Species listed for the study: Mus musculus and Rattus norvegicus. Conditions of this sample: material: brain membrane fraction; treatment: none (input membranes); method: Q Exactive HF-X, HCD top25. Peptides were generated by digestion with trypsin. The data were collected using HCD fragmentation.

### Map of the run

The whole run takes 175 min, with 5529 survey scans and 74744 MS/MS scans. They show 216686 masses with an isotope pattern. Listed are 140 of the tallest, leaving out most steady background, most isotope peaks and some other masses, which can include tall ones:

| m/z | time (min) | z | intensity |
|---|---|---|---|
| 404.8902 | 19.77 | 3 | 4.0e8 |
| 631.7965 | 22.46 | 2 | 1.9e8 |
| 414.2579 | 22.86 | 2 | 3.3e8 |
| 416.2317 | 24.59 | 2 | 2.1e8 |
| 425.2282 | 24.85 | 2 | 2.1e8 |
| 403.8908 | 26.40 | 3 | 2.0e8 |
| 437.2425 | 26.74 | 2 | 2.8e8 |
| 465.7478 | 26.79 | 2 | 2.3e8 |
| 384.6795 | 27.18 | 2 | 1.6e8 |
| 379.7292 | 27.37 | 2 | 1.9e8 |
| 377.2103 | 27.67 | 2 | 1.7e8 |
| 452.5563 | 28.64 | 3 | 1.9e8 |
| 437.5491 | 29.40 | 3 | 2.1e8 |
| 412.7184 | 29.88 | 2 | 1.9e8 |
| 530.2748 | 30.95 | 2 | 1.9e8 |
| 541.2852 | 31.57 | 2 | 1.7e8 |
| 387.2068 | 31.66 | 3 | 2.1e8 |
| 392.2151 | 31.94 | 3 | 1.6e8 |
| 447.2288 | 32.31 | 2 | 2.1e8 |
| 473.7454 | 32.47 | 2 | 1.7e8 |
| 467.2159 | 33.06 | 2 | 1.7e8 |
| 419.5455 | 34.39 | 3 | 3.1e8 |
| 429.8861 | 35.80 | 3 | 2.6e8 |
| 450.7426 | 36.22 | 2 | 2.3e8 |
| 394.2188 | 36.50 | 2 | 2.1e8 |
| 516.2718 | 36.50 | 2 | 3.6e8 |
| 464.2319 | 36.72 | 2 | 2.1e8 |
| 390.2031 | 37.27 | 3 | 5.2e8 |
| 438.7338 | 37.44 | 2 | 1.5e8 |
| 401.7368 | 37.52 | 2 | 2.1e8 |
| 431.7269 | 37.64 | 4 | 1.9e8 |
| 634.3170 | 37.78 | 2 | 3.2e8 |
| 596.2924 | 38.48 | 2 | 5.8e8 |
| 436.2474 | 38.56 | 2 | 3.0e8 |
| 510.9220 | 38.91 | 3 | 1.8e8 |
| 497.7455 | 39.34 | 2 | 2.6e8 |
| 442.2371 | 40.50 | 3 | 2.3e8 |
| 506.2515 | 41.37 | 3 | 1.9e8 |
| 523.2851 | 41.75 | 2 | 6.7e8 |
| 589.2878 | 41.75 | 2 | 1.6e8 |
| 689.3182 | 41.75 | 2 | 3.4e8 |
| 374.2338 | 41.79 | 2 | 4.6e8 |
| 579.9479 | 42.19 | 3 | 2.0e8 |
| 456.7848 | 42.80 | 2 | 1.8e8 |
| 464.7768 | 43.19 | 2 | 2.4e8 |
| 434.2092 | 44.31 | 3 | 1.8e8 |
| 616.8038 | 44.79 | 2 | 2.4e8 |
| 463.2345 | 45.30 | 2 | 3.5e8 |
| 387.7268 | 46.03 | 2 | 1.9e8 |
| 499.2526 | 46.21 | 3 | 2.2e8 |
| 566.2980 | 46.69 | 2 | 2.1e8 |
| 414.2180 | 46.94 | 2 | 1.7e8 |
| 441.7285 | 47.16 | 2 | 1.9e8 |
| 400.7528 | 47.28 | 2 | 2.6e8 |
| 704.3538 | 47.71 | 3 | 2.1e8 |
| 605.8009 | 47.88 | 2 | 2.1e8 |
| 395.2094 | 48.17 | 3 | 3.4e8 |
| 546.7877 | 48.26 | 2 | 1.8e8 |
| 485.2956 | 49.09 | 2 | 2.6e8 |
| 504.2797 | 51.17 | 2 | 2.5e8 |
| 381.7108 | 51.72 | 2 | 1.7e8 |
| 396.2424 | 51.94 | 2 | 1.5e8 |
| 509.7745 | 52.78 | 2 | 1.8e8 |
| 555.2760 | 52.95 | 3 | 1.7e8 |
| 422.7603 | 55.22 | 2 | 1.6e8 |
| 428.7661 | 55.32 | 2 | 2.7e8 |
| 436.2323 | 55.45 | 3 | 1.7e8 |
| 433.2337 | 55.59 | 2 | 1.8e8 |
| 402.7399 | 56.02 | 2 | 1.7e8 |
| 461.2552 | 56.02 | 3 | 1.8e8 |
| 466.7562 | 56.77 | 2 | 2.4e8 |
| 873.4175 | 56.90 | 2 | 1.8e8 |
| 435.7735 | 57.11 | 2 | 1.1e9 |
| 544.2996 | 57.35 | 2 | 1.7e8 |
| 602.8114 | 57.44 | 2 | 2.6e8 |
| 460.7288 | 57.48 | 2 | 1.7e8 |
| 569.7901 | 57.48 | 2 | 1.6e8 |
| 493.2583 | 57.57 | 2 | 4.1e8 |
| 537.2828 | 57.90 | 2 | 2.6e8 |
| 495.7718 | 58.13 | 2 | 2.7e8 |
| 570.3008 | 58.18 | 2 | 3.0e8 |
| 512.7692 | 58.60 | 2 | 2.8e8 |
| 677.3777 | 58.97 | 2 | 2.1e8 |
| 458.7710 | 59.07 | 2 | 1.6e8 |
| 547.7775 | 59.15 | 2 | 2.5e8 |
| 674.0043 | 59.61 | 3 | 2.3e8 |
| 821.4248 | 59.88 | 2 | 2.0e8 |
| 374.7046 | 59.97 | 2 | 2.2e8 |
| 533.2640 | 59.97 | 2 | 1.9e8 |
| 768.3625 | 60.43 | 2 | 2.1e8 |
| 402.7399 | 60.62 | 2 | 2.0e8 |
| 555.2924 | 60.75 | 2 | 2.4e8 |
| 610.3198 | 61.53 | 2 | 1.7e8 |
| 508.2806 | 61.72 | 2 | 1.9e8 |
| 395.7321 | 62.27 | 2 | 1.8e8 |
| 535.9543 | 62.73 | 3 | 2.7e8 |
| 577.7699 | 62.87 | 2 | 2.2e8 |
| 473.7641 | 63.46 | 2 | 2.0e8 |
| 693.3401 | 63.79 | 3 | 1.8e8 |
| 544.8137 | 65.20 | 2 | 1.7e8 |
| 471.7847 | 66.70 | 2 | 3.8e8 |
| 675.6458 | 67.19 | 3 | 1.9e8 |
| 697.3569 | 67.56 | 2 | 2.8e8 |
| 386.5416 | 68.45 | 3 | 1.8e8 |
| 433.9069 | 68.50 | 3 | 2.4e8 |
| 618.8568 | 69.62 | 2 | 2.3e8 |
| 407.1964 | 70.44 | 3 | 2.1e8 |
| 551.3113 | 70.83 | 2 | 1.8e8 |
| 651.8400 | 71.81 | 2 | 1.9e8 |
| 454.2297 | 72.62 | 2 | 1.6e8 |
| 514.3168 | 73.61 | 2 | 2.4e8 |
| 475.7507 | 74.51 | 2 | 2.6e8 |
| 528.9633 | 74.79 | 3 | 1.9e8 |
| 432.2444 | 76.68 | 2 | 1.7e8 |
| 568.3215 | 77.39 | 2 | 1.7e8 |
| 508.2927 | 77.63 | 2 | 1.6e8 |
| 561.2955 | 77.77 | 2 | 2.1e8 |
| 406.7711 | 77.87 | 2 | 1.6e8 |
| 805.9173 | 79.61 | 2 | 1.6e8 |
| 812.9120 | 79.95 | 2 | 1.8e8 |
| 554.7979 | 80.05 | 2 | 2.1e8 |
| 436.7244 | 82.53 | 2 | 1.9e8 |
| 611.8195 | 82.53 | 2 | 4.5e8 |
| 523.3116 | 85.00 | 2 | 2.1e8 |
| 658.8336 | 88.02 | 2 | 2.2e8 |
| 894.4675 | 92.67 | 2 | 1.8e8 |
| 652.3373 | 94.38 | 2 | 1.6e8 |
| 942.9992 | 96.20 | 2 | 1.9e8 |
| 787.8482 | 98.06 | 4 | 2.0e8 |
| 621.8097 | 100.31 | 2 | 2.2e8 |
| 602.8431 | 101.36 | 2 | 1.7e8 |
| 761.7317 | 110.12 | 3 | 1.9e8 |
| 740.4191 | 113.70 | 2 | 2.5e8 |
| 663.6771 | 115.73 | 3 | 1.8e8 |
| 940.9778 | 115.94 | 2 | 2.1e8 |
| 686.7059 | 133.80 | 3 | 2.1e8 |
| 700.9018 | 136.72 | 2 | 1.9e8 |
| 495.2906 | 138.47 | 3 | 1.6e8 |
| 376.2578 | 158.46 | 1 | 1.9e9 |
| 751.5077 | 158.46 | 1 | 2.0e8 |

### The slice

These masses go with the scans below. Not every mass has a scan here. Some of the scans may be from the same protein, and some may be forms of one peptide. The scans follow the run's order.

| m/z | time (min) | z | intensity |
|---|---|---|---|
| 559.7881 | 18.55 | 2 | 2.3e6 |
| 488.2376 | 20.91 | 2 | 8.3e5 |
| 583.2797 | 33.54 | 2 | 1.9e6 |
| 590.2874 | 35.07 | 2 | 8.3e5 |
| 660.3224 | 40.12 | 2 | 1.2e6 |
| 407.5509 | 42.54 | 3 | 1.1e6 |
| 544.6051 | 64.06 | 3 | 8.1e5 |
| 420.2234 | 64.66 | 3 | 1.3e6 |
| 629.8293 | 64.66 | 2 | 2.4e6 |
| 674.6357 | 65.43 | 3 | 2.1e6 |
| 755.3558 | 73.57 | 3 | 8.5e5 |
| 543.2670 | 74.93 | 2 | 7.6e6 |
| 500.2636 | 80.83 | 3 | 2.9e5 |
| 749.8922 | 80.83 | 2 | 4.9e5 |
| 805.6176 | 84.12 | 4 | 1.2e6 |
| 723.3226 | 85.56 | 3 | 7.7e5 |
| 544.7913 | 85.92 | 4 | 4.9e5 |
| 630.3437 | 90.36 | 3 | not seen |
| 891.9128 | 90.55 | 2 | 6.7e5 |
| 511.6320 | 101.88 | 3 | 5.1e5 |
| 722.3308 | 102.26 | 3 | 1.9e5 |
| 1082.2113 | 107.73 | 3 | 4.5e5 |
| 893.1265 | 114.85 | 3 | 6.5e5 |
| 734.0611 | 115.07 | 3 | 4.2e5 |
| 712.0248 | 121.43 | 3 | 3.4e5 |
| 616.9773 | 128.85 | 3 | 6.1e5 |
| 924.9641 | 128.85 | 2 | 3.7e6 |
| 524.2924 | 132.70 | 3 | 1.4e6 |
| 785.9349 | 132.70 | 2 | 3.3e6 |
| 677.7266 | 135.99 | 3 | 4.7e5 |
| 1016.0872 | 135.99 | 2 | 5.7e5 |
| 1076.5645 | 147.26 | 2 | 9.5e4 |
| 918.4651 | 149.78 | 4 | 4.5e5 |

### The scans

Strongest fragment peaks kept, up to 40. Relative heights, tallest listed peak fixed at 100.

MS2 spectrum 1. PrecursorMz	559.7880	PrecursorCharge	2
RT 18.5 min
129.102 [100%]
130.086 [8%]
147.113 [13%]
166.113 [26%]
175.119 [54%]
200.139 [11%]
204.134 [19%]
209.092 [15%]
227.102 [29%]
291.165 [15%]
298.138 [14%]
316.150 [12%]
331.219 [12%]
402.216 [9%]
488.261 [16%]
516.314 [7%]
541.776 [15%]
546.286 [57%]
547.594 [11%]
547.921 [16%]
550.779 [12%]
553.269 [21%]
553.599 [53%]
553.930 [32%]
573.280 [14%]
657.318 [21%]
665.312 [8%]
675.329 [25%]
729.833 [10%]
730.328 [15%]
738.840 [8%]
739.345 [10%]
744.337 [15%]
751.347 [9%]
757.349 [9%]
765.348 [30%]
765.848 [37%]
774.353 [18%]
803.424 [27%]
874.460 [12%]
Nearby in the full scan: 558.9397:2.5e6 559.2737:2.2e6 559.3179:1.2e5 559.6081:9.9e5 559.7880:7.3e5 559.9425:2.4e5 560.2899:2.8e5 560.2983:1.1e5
Interpreted peaks:
147.113	y1
204.134	y2
291.165	y3
546.286	y6
675.329	y7
803.424	y8
402.216	y8^2
874.460	y9
488.261	y10^2
316.150	b3
573.280	b5
129.102	y1-H2O
130.086	y1-NH3
657.318	y7-H2O
227.102	b2-H2O
298.138	b3-H2O
550.779	precursor-H2O^2
Ranked matches: {"(ac)-TTAKEPSASGK": 0.99}

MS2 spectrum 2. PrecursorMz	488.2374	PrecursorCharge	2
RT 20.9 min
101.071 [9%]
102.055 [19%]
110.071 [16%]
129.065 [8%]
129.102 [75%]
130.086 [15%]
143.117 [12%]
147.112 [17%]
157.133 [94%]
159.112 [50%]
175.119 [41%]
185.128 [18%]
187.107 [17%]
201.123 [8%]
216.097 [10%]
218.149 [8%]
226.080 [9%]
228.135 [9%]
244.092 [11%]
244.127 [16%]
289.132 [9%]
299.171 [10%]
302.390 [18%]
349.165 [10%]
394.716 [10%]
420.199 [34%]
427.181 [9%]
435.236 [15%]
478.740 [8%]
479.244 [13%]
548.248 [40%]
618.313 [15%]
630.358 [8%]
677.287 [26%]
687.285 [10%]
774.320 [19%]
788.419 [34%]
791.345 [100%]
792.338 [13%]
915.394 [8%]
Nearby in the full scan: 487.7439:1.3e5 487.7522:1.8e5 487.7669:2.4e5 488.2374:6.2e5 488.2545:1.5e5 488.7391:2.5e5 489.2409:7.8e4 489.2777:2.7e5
Interpreted peaks:
175.119	y1
349.165	y2
420.199	y3
791.345	y6
185.128	b2
299.171	b3
774.320	y6-NH3
157.133	a2
216.097	int. NE-CO
226.080	int. NE-H2O
228.135	int. LN
244.092	int. NE
101.071	imm(Q)
102.055	imm(E)
792.338	y6 13C
Ranked matches: {"ALNEQAC(pam)R": 0.90}

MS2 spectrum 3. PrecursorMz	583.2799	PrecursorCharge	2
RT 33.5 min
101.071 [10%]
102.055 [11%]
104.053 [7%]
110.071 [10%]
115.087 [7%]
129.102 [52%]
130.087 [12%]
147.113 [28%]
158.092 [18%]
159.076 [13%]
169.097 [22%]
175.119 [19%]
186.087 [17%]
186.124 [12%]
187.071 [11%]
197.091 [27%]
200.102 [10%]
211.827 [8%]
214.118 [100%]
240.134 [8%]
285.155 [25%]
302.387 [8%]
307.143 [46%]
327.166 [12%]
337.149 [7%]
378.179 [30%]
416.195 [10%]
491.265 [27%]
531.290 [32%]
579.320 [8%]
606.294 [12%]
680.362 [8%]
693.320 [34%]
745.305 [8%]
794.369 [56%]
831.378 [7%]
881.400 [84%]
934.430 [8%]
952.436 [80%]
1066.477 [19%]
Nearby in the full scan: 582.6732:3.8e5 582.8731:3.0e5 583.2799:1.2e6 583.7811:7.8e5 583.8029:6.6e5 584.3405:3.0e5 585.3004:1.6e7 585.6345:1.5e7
Interpreted peaks:
147.113	y1
307.143	y2
378.179	y3
491.265	y4
606.294	y5
693.320	y6
794.369	y7
881.400	y8
952.436	y9
1066.477	y10
214.118	b2
285.155	b3
129.102	y1-H2O
130.087	y1-NH3
934.430	y9-H2O
197.091	b2-NH3
186.124	a2
158.092	int. NA-CO
159.076	int. AS
186.087	int. NA
Ranked matches: {"VNASTSDLAC(cam)K": 0.99}

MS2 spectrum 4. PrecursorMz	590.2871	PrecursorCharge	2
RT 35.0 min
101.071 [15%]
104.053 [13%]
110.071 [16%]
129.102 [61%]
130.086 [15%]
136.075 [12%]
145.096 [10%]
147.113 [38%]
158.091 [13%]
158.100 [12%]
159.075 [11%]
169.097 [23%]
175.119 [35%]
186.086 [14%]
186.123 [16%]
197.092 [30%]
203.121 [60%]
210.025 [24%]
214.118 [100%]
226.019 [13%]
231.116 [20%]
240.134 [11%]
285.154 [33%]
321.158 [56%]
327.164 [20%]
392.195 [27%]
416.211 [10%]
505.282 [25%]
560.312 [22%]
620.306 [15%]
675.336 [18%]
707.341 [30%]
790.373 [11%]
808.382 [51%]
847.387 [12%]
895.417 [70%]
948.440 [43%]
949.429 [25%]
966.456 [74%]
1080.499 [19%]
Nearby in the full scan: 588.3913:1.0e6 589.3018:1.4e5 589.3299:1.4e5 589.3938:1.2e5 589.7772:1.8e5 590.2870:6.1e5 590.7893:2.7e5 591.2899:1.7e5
Against scan 3, the neutral mass is about 14.01 Da heavier. Shared peaks include scan 3's b2, b3 and y1. Shifted by that mass: scan 3's y2 to 321.158, y3 to 392.195, y4 to 505.282, y5 to 620.306, y6 to 707.341.
Interpreted peaks:
147.113	y1
321.158	y2
392.195	y3
505.282	y4
620.306	y5
707.341	y6
808.382	y7
895.417	y8
966.456	y9
1080.499	y10
214.118	b2
285.154	b3
129.102	y1-H2O
130.086	y1-NH3
790.373	y7-H2O
948.440	y9-H2O
949.429	y9-NH3
197.092	b2-NH3
186.123	a2
158.091	int. NA-CO
159.075	int. AS
186.086	int. NA
Ranked matches: {"VNASTSDLAC(pam)K": 0.90}

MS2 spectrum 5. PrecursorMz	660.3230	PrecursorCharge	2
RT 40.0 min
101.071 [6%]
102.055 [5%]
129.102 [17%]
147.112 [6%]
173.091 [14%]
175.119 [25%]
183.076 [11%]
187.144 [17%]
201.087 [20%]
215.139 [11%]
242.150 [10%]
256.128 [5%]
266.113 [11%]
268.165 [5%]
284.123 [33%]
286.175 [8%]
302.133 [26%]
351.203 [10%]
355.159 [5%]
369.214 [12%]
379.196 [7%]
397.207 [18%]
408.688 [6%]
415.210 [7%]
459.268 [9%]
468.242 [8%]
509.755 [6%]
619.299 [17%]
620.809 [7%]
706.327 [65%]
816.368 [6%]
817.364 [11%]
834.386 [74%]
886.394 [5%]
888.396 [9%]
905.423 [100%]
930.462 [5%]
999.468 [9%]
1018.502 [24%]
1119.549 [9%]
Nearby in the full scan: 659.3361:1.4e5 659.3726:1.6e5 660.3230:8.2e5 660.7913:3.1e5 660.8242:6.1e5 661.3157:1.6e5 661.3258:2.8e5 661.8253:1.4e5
Interpreted peaks:
175.119	y1
459.268	y4
619.299	y5
706.327	y6
834.386	y7
905.423	y8
1018.502	y9
509.755	y9^2
1119.549	y10
201.087	b2
302.133	b3
415.210	b4
816.368	y7-H2O
817.364	y7-NH3
408.688	y7-H2O^2
888.396	y8-NH3
183.076	b2-H2O
284.123	b3-H2O
397.207	b4-H2O
468.242	b5-H2O
102.055	a1
173.091	a2
187.144	int. TL-CO
215.139	int. TL
268.165	int. ATL-H2O
286.175	int. ATL
101.071	imm(Q)
Ranked matches: {"EATLAQSC(cam)ANVR": 0.99}

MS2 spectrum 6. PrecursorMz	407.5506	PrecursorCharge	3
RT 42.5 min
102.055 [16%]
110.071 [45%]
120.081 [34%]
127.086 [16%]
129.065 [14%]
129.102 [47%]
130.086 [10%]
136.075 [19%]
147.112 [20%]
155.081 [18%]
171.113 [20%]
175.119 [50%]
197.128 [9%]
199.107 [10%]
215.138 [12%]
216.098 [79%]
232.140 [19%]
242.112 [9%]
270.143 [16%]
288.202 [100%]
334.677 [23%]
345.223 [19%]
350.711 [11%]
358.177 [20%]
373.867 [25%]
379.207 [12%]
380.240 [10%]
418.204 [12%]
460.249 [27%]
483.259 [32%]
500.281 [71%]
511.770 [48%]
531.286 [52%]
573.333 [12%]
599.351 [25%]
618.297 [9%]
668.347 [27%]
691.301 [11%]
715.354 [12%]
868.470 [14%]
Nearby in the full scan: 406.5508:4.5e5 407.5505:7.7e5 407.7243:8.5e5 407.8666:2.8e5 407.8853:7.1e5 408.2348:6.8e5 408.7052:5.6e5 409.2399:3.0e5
Interpreted peaks:
175.119	y1
345.223	y3
460.249	y4
531.286	y5
668.347	y6
334.677	y6^2
868.470	y8
483.259	y9^2
511.770	y10^2
373.867	y11^3
199.107	b2
171.113	a2
242.112	int. GPS
110.071	imm(H)
Ranked matches: {"TPGPSLHADAVR": 0.98}

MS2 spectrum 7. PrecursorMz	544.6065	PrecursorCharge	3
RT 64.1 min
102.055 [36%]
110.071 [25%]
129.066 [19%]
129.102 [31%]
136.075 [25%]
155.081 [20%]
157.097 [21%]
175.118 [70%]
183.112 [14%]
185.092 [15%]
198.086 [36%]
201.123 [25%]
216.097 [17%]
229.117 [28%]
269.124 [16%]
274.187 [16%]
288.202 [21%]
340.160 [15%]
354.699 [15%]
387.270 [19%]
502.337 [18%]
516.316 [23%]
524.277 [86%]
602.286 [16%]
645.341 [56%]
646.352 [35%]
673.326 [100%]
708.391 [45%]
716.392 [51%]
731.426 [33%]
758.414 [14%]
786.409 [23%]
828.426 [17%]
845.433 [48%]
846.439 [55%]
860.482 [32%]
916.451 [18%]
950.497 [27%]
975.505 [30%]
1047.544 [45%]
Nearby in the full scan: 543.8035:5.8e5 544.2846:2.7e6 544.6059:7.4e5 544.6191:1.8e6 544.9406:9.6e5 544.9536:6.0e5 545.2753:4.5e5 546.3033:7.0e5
Interpreted peaks:
175.118	y1
288.202	y2
708.391	y5
354.699	y5^2
950.497	y9
1047.544	y10
524.277	y10^2
129.066	b2
216.097	b3
198.086	b3-H2O
269.124	b4-H2O
155.081	int. GP
157.097	int. PS-CO
185.092	int. PS
340.160	int. PGGGA
110.071	imm(H)
Ranked matches: {"AGSAGGPSPGGGAPWHLR": 0.90}

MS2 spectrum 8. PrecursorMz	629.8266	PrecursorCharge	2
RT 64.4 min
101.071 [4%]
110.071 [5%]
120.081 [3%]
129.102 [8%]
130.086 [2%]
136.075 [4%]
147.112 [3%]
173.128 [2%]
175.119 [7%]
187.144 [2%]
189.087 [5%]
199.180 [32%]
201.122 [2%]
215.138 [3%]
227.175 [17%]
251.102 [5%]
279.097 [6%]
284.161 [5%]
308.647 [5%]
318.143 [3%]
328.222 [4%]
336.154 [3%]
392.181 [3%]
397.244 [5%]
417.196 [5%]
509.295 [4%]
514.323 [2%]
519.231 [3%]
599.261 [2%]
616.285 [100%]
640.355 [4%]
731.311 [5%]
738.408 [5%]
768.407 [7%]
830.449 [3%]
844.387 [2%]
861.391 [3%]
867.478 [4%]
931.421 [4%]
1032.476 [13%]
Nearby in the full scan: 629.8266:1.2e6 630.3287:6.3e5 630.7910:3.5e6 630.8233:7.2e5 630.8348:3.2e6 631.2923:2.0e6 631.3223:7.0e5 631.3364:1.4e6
Interpreted peaks:
175.119	y1
519.231	y4
616.285	y5
308.647	y5^2
731.311	y6
844.387	y7
931.421	y8
1032.476	y9
227.175	b2
328.222	b3
599.261	y5-NH3
397.244	b4-H2O
199.180	a2
173.128	int. SL-CO
187.144	int. IT-CO
189.087	int. TS
201.122	int. SL
215.138	int. IT
417.196	int. TSLD
Ranked matches: {"IITSLDPPC(cam)SR": 0.99}

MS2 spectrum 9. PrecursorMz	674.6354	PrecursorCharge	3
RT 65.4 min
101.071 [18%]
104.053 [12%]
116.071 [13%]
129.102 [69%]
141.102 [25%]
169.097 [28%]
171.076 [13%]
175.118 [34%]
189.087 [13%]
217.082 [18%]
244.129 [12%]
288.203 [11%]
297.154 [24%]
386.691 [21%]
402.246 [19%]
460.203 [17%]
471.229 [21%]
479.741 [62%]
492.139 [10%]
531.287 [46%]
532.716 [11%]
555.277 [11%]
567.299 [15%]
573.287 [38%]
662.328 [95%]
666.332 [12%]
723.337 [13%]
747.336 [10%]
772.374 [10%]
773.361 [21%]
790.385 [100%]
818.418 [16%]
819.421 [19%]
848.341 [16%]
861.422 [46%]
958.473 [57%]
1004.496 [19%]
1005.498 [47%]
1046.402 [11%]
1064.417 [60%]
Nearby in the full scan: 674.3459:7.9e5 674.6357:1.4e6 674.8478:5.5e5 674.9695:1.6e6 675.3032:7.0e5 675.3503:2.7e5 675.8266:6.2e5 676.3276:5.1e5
Interpreted peaks: none
Ranked matches: unidentified

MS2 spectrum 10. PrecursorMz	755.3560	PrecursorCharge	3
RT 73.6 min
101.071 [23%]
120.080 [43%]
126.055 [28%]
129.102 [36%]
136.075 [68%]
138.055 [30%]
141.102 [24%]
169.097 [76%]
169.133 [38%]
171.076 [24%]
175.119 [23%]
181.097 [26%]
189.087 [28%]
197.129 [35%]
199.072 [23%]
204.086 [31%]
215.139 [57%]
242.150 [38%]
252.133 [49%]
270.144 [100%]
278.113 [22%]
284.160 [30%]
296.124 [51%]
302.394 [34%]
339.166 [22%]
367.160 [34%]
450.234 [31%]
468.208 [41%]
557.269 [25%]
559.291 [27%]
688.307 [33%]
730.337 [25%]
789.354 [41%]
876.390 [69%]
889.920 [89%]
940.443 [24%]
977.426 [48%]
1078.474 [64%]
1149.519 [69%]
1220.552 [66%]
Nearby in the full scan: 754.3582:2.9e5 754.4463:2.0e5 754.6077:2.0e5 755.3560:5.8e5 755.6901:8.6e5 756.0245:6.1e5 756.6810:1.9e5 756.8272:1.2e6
Interpreted peaks:
557.269	y5
688.307	y6
789.354	y7
876.390	y8
977.426	y9
1078.474	y10
1149.519	y11
1220.552	y12
889.920	y17^2
940.443	y18^2
129.102	y1-H2O
199.072	b2-H2O
296.124	b3-H2O
367.160	b4-H2O
468.208	b5-H2O
189.087	a2
141.102	int. PA-CO
169.097	int. PA
169.133	int. PV-CO
197.129	int. PV
252.133	int. PAT-H2O
270.144	int. PAT
284.160	int. PVS
559.291	int. PVSFQ
101.071	imm(Q)
120.080	imm(F)
Ranked matches: {"ESPATPVSFQAATTSTMSDHAK": 0.90}

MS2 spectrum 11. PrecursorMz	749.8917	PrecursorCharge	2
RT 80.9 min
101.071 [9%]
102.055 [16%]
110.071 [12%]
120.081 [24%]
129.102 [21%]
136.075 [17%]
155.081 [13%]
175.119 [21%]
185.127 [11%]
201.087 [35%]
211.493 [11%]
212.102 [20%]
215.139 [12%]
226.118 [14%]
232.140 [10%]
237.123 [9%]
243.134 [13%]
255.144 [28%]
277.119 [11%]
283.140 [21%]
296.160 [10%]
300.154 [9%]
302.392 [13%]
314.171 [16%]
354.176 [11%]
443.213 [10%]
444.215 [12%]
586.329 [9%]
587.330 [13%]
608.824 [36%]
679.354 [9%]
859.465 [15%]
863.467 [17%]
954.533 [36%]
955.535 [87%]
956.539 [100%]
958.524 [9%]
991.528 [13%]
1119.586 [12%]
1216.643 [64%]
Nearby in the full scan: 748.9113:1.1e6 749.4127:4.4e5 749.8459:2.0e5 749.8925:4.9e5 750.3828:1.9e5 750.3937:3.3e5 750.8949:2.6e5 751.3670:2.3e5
Interpreted peaks:
175.119	y1
679.354	y6
863.467	y8
991.528	y9
1119.586	y11
1216.643	y12
608.824	y12^2
155.081	b2
212.102	b3
283.140	b4
255.144	a4
226.118	int. PGA
354.176	int. PGAQ
101.071	imm(Q)
120.081	imm(F)
Ranked matches: {"GPGAPGAQIAAQAFSR": 0.99}
Likely interfering peptide: ELAEVPASIPVNTR, charge 2, m/z 748.41; its peaks: b2 243.134, b3 314.171, b4 443.213, y5 586.329, y9 954.533

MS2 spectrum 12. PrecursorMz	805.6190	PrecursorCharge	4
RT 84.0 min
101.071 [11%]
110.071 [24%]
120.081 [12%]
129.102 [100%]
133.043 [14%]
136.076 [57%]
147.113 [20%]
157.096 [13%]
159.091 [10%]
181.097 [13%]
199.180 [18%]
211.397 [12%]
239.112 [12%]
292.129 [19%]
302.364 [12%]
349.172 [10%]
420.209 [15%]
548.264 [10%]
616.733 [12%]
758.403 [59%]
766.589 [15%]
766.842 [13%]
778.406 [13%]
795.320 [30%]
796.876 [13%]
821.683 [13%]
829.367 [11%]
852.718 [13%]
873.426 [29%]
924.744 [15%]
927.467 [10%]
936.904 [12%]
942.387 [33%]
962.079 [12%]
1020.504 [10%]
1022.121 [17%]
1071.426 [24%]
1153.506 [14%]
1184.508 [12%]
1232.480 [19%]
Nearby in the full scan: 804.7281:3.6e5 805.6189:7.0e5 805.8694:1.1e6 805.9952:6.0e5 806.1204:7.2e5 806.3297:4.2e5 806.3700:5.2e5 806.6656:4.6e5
Interpreted peaks:
147.113	y1
349.172	y3
420.209	y4
548.264	y5
758.403	y7
873.426	y8
1153.506	y20^2
852.718	y22^3
924.744	y24^3
766.589	y26^4
157.096	b2
829.367	b14^2
936.904	b17^2
129.102	a2
292.129	int. YQ
101.071	imm(Q)
110.071	imm(H)
120.081	imm(F)
133.043	imm(C(cam))
136.076	imm(Y)
159.091	imm(W)
766.842	y26^4 13C
Ranked matches: {"GVYQSEHLFESDHQSGAWC(cam)KDPLQASDK": 0.90}

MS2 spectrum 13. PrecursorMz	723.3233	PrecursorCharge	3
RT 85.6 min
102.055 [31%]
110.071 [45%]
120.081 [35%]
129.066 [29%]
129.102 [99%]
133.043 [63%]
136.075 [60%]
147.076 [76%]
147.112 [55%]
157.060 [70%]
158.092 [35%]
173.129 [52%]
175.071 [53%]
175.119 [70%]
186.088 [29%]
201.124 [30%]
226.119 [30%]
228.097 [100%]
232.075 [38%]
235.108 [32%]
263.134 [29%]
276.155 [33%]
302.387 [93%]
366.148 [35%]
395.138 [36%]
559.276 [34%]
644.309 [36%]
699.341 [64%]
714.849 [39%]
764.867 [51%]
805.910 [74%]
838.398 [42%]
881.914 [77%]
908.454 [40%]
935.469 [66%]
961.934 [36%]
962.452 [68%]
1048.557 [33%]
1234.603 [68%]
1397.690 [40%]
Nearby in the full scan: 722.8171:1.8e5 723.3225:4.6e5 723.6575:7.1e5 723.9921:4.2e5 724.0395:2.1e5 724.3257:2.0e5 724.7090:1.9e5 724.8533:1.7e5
Interpreted peaks:
147.112	y1
276.155	y2
935.469	y8
1048.557	y9
1234.603	y11
1397.690	y12
699.341	y12^2
764.867	y13^2
838.398	y14^2
881.914	y15^2
961.934	y16^2
175.071	b2
129.102	y1-H2O
157.060	b2-H2O
228.097	b3-H2O
147.076	a2
173.129	int. TV-CO
201.124	int. TV
232.075	int. AC(cam)
235.108	int. SF
366.148	int. SFM
395.138	int. C(cam)SF
102.055	imm(E)
120.081	imm(F)
133.043	imm(C(cam))
136.075	imm(Y)
962.452	y16^2 13C
Ranked matches: {"SSAC(cam)SFMYGELTDKDTVEK": 0.99}

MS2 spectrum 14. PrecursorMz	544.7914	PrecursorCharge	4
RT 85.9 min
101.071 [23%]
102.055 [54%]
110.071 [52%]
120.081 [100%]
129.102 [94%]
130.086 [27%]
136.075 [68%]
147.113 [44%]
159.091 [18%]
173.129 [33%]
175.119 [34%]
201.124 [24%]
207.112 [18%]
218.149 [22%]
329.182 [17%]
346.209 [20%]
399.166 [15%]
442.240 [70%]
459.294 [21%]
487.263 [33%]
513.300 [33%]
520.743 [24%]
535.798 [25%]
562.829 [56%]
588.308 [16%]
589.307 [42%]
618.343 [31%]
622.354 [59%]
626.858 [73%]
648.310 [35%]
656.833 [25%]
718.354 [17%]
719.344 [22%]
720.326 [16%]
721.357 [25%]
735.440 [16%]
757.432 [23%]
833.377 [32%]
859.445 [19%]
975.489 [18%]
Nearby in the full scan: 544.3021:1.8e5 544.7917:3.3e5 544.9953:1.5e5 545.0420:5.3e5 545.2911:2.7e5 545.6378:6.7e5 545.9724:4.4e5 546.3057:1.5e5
Interpreted peaks:
147.113	y1
218.149	y2
346.209	y3
459.294	y4
622.354	y5
735.440	y6
442.240	b4
589.307	b5
718.354	b6
833.377	b7
588.308	b10^2
656.833	b11^2
721.357	b12^2
859.445	b14^2
129.102	y1-H2O
130.086	y1-NH3
201.124	y2-NH3
329.182	y3-NH3
648.310	b11-NH3^2
101.071	imm(Q)
102.055	imm(E)
110.071	imm(H)
120.081	imm(F)
136.075	imm(Y)
Ranked matches: {"GRLDFEDTKLHEIYIQAK": 0.99}

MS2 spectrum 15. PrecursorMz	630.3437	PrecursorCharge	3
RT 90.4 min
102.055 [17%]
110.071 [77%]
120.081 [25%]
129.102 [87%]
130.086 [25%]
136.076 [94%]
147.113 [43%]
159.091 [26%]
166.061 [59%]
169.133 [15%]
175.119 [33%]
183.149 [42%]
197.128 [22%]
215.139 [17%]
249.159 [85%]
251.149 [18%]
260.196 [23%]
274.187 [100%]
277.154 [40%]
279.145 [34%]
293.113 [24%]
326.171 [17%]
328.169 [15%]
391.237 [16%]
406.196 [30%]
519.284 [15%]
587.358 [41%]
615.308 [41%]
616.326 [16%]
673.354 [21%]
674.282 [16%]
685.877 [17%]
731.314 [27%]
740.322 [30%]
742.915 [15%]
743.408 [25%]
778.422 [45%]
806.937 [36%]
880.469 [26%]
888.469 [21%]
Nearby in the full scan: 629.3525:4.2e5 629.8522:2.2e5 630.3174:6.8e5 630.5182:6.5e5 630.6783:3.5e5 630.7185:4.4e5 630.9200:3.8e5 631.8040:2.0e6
Interpreted peaks:
175.119	y1
274.187	y2
615.308	y5
743.408	y6
880.469	y7
685.877	y11^2
806.937	y13^2
888.469	y14^2
277.154	b2
406.196	b3
519.284	b4
249.159	a2
197.128	int. LT-H2O
215.139	int. LT
251.149	int. LH
293.113	int. YE
102.055	imm(E)
110.071	imm(H)
136.076	imm(Y)
Ranked matches: {"IYEIYLTLHKPEDVR": 0.99}

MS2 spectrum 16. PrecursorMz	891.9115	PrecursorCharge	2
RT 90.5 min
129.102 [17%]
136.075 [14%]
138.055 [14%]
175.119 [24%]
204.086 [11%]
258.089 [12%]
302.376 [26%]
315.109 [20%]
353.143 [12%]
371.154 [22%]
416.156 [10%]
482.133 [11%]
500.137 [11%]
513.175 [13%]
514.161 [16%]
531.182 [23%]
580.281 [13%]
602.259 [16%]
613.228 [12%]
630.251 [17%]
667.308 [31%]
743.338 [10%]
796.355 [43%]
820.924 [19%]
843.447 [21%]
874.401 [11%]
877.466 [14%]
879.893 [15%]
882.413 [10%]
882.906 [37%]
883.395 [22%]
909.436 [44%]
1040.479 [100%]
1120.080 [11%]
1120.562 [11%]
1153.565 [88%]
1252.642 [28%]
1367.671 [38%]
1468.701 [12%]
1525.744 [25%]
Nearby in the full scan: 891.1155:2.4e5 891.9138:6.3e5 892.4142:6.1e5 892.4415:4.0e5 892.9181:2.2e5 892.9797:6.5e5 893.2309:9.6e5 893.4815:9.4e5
Interpreted peaks:
175.119	y1
580.281	y5
667.308	y6
796.355	y7
909.436	y8
1040.479	y9
1153.565	y10
1252.642	y11
1367.671	y12
1468.701	y13
1525.744	y14
258.089	b2
315.109	b3
416.156	b4
531.182	b5
630.251	b6
743.338	b7
513.175	b5-H2O
602.259	a6
882.906	precursor-H2O^2
883.395	precursor-NH3^2
371.154	int. PGTD
136.075	imm(Y)
Ranked matches: {"C(cam)PGTDVIMIESANYGR": 0.99}

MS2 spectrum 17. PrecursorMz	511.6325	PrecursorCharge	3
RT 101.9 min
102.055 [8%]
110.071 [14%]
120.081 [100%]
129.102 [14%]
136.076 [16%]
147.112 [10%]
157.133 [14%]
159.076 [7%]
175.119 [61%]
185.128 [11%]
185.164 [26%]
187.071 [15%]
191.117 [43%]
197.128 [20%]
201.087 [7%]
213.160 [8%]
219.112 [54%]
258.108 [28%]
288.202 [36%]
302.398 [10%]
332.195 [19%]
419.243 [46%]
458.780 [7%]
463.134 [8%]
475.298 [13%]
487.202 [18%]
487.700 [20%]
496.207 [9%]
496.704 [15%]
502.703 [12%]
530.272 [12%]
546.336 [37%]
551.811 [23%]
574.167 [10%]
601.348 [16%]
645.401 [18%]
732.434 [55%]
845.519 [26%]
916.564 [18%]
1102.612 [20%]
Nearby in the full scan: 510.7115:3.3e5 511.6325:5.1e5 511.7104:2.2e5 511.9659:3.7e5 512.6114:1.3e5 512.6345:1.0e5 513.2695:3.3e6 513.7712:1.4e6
Interpreted peaks:
175.119	y1
475.298	y4
546.336	y5
645.401	y6
732.434	y7
845.519	y8
916.564	y9
458.780	y9^2
1102.612	y11
551.811	y11^2
601.348	y12^2
219.112	b2
332.195	b3
191.117	a2
157.133	int. AL-CO
159.076	int. GE-CO
185.128	int. AL
185.164	int. LV-CO
187.071	int. GE
201.087	int. EA
213.160	int. LV
258.108	int. GEA
102.055	imm(E)
120.081	imm(F)
Ranked matches: {"FALVGEALSVAATKR": 0.99}

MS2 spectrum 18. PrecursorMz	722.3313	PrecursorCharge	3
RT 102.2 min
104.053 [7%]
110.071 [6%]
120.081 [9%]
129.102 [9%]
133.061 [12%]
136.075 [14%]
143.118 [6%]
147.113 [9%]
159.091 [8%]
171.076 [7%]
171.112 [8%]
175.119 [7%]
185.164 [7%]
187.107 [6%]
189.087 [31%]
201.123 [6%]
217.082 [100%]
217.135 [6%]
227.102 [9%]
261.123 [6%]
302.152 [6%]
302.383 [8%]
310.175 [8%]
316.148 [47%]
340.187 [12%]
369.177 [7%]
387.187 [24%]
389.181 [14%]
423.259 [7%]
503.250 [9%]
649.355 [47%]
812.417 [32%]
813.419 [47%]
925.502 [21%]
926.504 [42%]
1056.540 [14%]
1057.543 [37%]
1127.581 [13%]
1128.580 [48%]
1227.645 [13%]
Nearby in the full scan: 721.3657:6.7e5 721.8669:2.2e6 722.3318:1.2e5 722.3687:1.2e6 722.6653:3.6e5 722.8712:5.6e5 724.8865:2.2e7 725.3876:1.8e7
Interpreted peaks: none
Ranked matches: no peptide assigned
A peptide near this m/z would explain some peaks: SEVAMLYPELYK, charge 2, m/z 721.87; its peaks: y1 147.113, b2 217.082, y2 310.175, b3 316.148, b4 387.187, y3 423.259, y5 649.355, y6 812.417, y7 925.502, y8 1056.540, y9 1127.581

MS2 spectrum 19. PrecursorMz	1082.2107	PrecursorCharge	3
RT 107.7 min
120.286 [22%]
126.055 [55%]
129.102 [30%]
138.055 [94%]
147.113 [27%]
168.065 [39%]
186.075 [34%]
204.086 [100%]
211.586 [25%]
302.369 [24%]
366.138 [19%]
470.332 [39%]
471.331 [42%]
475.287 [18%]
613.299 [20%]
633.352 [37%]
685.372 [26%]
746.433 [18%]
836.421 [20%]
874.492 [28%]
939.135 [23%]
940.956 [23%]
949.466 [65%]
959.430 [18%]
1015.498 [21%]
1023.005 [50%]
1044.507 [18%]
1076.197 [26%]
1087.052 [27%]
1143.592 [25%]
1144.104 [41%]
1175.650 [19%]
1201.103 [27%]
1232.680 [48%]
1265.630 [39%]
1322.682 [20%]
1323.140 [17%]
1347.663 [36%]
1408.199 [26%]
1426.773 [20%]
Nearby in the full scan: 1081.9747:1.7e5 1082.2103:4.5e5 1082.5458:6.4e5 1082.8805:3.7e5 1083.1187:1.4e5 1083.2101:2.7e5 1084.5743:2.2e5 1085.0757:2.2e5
Interpreted peaks:
147.113	y1
475.287	y4
633.352	y6
746.433	y7
874.492	y8
1175.650	y11
1232.680	y12
685.372	y13^2
1426.773	y14
836.421	y16^2
949.466	y18^2
1023.005	y19^2
1087.052	y20^2
1143.592	y21^2
1201.103	y22^2
1265.630	y23^2
1015.498	y28^3
1044.507	y29^3
959.430	b9
1347.663	b12
129.102	y1-H2O
940.956	y18-NH3^2
1076.197	precursor-H2O^3
1144.104	y21^2 13C
Ranked matches: {"LSTEGNLEDLKFPENMGHGSTIQLSANTLK": 0.99}

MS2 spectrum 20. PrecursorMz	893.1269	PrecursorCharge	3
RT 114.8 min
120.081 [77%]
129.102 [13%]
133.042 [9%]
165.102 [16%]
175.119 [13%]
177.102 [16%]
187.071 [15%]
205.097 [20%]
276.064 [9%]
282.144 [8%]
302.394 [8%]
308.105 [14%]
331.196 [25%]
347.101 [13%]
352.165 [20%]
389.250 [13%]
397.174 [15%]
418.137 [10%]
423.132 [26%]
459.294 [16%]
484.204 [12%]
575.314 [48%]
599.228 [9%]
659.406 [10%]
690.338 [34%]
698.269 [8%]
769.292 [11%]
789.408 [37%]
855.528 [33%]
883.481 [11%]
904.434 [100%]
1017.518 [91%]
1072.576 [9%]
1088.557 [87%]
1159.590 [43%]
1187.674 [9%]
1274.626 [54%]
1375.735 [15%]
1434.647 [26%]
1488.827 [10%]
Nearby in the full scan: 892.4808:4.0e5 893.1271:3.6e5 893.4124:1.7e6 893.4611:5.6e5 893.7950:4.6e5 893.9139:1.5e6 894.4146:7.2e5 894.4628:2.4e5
Interpreted peaks:
331.196	y3
459.294	y4
659.406	y6
855.528	y8
1187.674	y11
1375.735	y13
1488.827	y14
1088.557	y21^2
1274.626	y25^2
187.071	b2
129.102	y1-H2O
282.144	b3-H2O
397.174	b4-H2O
484.204	b5-H2O
599.228	b6-H2O
120.081	imm(F)
Ranked matches: {"EGLDSDVADSSILTSGFQPVSIKPSK": 0.90}
Likely interfering peptide: GFFC(cam)DAALDVDGETLR, charge 2, m/z 893.41; its peaks: y1 175.119, b2 205.097, b3 352.165, y3 389.250, y5 575.314, y6 690.338, b7 769.292, y7 789.408, y8 904.434, y9 1017.518, y11 1159.590, y13 1434.647

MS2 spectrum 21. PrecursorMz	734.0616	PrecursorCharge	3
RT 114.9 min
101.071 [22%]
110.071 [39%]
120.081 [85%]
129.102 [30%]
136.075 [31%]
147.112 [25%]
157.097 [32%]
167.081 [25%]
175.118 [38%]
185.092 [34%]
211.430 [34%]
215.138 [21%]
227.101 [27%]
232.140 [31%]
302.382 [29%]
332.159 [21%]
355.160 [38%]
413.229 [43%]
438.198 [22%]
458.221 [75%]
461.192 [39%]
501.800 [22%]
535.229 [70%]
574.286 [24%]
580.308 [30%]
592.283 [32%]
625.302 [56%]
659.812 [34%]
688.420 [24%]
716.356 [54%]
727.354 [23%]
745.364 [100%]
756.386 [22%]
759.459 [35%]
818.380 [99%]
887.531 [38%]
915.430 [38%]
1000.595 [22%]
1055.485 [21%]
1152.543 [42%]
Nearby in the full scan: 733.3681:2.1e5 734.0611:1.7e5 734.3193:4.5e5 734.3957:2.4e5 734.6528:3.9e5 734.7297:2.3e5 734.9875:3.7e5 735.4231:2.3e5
Interpreted peaks:
147.112	y1
688.420	y6
759.459	y7
1000.595	y9
535.229	b4
745.364	b6
129.102	y1-H2O
727.354	b6-H2O
355.160	int. PEQ
101.071	imm(Q)
110.071	imm(H)
120.081	imm(F)
136.075	imm(Y)
Ranked matches: {"HSFYPIPEQTLQATVLEVK": 0.90}

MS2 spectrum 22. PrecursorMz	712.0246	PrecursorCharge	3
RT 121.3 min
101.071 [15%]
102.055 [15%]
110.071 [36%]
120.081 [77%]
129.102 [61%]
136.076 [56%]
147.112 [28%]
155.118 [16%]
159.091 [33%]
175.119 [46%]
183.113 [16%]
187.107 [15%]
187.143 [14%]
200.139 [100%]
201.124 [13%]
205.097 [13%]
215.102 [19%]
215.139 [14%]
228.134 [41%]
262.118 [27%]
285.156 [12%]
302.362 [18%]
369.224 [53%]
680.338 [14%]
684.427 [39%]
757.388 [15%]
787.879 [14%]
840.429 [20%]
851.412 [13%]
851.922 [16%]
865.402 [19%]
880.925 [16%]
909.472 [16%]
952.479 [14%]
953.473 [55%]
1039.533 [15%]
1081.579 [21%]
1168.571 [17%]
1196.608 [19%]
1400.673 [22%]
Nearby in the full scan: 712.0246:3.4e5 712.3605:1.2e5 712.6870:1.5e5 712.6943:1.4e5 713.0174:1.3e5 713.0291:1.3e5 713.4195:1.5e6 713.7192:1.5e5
Interpreted peaks:
175.119	y1
840.429	y6
1081.579	y9
1196.608	y10
680.338	y11^2
215.102	b2
757.388	b8-H2O
187.107	a2
102.055	imm(E)
120.081	imm(F)
136.076	imm(Y)
Ranked matches: {"VDGTGFVVYDGALFFNKER": 0.90}

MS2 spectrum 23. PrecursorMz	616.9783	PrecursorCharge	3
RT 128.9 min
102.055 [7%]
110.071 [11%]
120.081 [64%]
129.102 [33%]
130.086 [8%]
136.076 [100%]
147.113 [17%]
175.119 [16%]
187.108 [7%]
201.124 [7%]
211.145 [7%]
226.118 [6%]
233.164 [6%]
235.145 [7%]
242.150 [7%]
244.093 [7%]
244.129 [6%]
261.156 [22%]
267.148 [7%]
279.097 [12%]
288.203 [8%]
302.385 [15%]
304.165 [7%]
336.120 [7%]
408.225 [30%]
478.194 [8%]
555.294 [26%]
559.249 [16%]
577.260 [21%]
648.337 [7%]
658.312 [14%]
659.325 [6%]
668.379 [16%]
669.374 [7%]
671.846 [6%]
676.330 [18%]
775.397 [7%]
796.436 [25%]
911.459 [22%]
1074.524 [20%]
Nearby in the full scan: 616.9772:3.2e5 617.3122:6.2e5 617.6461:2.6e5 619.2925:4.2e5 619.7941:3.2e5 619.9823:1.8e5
Relative to scan 22, the neutral mass is about 285.14 Da lighter. Shifted by that mass: scan 22's y6 to 555.294 (y4 here), y9 to 796.436 (y7 here), y10 to 911.459 (y8 here).
Interpreted peaks:
147.113	y1
261.156	y2
408.225	y3
555.294	y4
668.379	y5
796.436	y7
911.459	y8
1074.524	y9
577.260	b6
676.330	b7
775.397	b8
129.102	y1-H2O
130.086	y1-NH3
559.249	b6-H2O
658.312	b7-H2O
187.108	a2
244.129	a3
648.337	a7
242.150	int. GAL
244.093	int. DGA
279.097	int. YD
304.165	int. GFV
336.120	int. YDG
120.081	imm(F)
136.076	imm(Y)
659.325	b7-H2O 13C
669.374	y5 13C
Ranked matches: {"VDGTGFVVYDGALFFNK": 0.99}

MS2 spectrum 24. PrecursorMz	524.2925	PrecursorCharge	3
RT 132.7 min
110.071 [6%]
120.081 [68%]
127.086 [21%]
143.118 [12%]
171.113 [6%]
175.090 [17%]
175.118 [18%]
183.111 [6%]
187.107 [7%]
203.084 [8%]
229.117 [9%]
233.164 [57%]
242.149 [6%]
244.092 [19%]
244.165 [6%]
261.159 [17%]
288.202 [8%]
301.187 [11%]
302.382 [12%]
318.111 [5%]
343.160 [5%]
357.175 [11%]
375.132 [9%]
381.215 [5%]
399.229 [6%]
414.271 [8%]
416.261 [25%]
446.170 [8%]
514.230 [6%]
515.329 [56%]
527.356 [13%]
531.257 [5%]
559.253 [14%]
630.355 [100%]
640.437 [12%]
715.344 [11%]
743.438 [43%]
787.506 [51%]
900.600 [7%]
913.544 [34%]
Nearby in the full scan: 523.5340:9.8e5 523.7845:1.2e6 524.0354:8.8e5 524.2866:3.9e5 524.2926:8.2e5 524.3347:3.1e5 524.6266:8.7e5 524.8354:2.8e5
Interpreted peaks:
175.118	y1
288.202	y2
416.261	y3
515.329	y4
630.355	y5
743.438	y6
913.544	y8
203.084	b2
318.111	b3
446.170	b4
559.253	b5
715.344	b7
175.090	a2
531.257	a5
143.118	int. GL-CO
171.113	int. GL
229.117	int. LD
242.149	int. QL
244.092	int. DQ
343.160	int. DVQ
357.175	int. DQL
375.132	int. MDQ
399.229	int. GLLD
Ranked matches: {"AMDQLVGLLDVQLR": 0.99}

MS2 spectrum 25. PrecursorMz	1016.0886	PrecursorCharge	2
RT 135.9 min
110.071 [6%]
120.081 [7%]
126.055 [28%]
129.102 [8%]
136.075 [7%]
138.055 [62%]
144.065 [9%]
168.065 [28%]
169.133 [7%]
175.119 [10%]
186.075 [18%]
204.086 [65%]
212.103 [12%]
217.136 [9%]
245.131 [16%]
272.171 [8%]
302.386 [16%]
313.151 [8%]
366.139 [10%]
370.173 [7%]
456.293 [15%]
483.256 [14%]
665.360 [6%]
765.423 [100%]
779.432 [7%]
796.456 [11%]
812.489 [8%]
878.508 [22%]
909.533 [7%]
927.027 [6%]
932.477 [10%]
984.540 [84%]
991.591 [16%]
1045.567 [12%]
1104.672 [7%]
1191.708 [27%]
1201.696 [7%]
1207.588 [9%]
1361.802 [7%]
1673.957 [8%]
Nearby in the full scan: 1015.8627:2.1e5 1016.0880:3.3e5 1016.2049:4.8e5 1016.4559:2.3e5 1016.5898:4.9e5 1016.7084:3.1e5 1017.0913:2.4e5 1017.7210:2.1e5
Interpreted peaks:
175.119	y1
272.171	y2
456.293	y4
765.423	y7
878.508	y8
991.591	y9
1104.672	y10
1191.708	y11
1361.802	y13
1673.957	y16
245.131	b2
217.136	a2
313.151	int. PNT
370.173	int. PNTG
483.256	int. PNTGI
Ranked matches: {"LMIPNTGISLLIPPDAIPR": 0.99}

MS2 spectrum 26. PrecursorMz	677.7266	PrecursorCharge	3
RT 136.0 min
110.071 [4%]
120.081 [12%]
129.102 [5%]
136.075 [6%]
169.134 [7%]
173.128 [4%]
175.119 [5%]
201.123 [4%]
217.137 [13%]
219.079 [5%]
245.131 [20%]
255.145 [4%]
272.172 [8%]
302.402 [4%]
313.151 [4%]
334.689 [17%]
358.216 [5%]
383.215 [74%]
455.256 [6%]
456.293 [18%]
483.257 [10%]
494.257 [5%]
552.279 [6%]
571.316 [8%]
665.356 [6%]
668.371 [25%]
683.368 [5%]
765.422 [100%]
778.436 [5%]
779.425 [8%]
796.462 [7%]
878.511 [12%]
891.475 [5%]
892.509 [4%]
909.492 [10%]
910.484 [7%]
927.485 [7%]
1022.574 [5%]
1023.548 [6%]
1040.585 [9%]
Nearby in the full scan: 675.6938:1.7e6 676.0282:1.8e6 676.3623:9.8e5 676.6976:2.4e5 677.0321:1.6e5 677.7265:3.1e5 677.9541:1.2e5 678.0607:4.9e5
Same neutral mass as scan 25, in a different charge state and at about the same time. Recurring here: scan 25's b2, y1, y2, y4, y7 and y8.
Interpreted peaks:
175.119	y1
272.172	y2
456.293	y4
571.316	y5
668.371	y6
334.689	y6^2
765.422	y7
383.215	y7^2
878.511	y8
245.131	b2
358.216	b3
927.485	b9
1040.585	b10
255.145	y2-NH3
552.279	b5-NH3
909.492	b9-H2O
910.484	b9-NH3
1022.574	b10-H2O
1023.548	b10-NH3
217.137	a2
173.128	int. IS-CO
201.123	int. IS
313.151	int. PNT
483.257	int. PNTGI
494.257	int. PPDAI
Ranked matches: {"LMIPNTGISLLIPPDAIPR": 0.99}

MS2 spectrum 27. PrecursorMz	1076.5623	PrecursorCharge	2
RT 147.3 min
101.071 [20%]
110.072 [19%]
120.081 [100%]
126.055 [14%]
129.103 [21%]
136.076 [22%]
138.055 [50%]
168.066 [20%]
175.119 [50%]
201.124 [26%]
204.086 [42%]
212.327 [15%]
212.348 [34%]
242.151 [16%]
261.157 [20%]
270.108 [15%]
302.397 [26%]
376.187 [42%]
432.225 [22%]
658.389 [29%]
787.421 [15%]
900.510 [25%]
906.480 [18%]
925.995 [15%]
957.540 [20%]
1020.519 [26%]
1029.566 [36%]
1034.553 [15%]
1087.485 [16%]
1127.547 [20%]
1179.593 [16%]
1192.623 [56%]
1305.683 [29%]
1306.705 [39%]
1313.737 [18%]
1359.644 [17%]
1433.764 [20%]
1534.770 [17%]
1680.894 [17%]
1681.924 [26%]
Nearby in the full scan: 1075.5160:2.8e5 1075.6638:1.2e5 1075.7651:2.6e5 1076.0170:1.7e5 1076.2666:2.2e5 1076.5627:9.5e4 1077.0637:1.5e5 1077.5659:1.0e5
Interpreted peaks:
175.119	y1
432.225	y4
658.389	y6
787.421	y7
900.510	y8
1029.566	y9
1192.623	y10
1305.683	y11
1433.764	y12
1534.770	y13
376.187	b3
201.124	a2
242.151	int. QL
261.157	int. FL
101.071	imm(Q)
120.081	imm(F)
136.076	imm(Y)
1306.705	y11 13C
Ranked matches: {"LDFLETQLYELEILAADR": 0.99}

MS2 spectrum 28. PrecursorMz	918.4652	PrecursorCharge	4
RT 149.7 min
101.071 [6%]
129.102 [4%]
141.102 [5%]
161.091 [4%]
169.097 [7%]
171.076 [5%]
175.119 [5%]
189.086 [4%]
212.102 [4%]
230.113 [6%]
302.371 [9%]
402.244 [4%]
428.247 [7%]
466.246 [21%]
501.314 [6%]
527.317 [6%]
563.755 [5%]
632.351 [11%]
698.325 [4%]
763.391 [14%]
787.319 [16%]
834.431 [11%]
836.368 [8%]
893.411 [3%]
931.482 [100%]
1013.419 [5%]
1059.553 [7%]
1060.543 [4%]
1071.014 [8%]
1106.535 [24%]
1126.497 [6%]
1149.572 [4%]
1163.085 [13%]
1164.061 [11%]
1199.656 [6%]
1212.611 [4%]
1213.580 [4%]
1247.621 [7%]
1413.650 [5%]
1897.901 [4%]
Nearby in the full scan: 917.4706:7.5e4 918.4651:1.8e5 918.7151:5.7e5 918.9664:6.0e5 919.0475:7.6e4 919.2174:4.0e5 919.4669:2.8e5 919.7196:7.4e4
Interpreted peaks:
175.119	y1
402.244	y3
501.314	y4
632.351	y5
763.391	y6
834.431	y7
931.482	y8
466.246	y8^2
1059.553	y9
1247.621	y11
787.319	b6
1013.419	b8
1126.497	b9
563.755	b9^2
1413.650	b12
836.368	b14^2
1897.901	b16
1071.014	b18^2
1106.535	b19^2
1163.085	b20^2
1212.611	b21^2
698.325	b12-H2O^2
141.102	int. PA-CO
161.091	int. ST-CO
169.097	int. PA
171.076	int. ST-H2O
189.086	int. ST
212.102	int. TQ-H2O
230.113	int. TQ
428.247	int. IKDA
101.071	imm(Q)
1060.543	y9 13C
Ranked matches: {"ERDEEQPELSTVEELIKDAIVSTQPAMMVNLR": 0.99}

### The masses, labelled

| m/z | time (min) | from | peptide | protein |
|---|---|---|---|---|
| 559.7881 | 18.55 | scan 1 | (ac)-TTAKEPSASGK | Dpp6 |
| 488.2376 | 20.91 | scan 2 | ALNEQAC(pam)R | C2cd2l |
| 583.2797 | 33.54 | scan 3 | VNASTSDLAC(cam)K | Unc5a |
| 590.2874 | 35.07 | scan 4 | VNASTSDLAC(pam)K | Unc5a |
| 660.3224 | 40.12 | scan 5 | EATLAQSC(cam)ANVR | Kcnh1 |
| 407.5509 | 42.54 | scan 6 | TPGPSLHADAVR | Pcdhgc3 |
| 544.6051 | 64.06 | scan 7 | AGSAGGPSPGGGAPWHLR | Pitpnm3 |
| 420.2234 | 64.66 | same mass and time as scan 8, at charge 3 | IITSLDPPC(cam)SR | Unc5a |
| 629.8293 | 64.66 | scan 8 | IITSLDPPC(cam)SR | Unc5a |
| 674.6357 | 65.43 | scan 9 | unassigned | - |
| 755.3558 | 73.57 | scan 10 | ESPATPVSFQAATTSTMSDHAK | a variant or close relative of Kcnh1 |
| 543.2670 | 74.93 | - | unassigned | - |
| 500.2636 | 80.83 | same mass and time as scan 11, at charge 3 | GPGAPGAQIAAQAFSR | Adgrl3 |
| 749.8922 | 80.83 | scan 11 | GPGAPGAQIAAQAFSR | Adgrl3 |
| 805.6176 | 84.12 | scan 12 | GVYQSEHLFESDHQSGAWC(cam)KDPLQASDK | Adgrl3 |
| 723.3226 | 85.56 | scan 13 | SSAC(cam)SFMYGELTDKDTVEK | Kcnh1 |
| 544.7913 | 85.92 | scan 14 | GRLDFEDTKLHEIYIQAK | Pcdhgc3 |
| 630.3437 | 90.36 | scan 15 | IYEIYLTLHKPEDVR | Unc5a |
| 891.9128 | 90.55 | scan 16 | C(cam)PGTDVIMIESANYGR | Adgrl3 |
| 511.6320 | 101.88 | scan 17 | FALVGEALSVAATKR | Unc5a |
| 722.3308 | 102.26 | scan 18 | unassigned | - |
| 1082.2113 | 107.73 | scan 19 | LSTEGNLEDLKFPENMGHGSTIQLSANTLK | Adgrl3 |
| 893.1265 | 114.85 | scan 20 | EGLDSDVADSSILTSGFQPVSIKPSK | Unc5a |
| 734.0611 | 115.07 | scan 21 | HSFYPIPEQTLQATVLEVK | Kcnh1 |
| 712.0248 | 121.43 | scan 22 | VDGTGFVVYDGALFFNKER | Adgrl3 |
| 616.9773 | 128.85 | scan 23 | VDGTGFVVYDGALFFNK | Adgrl3 |
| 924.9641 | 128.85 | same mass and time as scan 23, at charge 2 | VDGTGFVVYDGALFFNK | Adgrl3 |
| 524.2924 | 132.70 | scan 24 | AMDQLVGLLDVQLR | Adgrl3 |
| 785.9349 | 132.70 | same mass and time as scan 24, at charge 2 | AMDQLVGLLDVQLR | Adgrl3 |
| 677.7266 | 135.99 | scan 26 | LMIPNTGISLLIPPDAIPR | Unc5a |
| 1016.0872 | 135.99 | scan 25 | LMIPNTGISLLIPPDAIPR | Unc5a |
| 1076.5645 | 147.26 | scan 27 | LDFLETQLYELEILAADR | Fat1 |
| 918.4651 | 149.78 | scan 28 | ERDEEQPELSTVEELIKDAIVSTQPAMMVNLR | C2cd2l |

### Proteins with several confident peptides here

- Scans 2 and 28: 2 peptides of Phospholipid transfer protein C2CD2L (C2cd2l, Q80X80). These scans cover residues 109-116 and 227-258 of its 706 residues.
- Scans 3, 4, 8, 15, 17, 20, 25 and 26: 6 peptides of Netrin receptor UNC5A (Unc5a, Q8K1S4). These scans cover residues 388-413, 510-528, 531-545, 634-648, 753-763 and 819-829 of its 898 residues.
- Scans 5, 10, 13 and 21: 4 peptides of Voltage-gated delayed rectifier potassium channel KCNH1 (Kcnh1, Q60603) or of its close relatives.
- Scans 6 and 14: 2 peptides of Protocadherin gamma-C3 (Pcdhgc3, Q91XX1). These scans cover residues 308-325 and 737-748 of its 934 residues.
- Scans 11, 12, 16, 19, 22, 23 and 24: 7 peptides of Adhesion G protein-coupled receptor L3 (Adgrl3, Q80TS3). These scans cover residues 75-90, 113-128, 209-236, 274-292, 662-675 and 772-801 of its 1537 residues.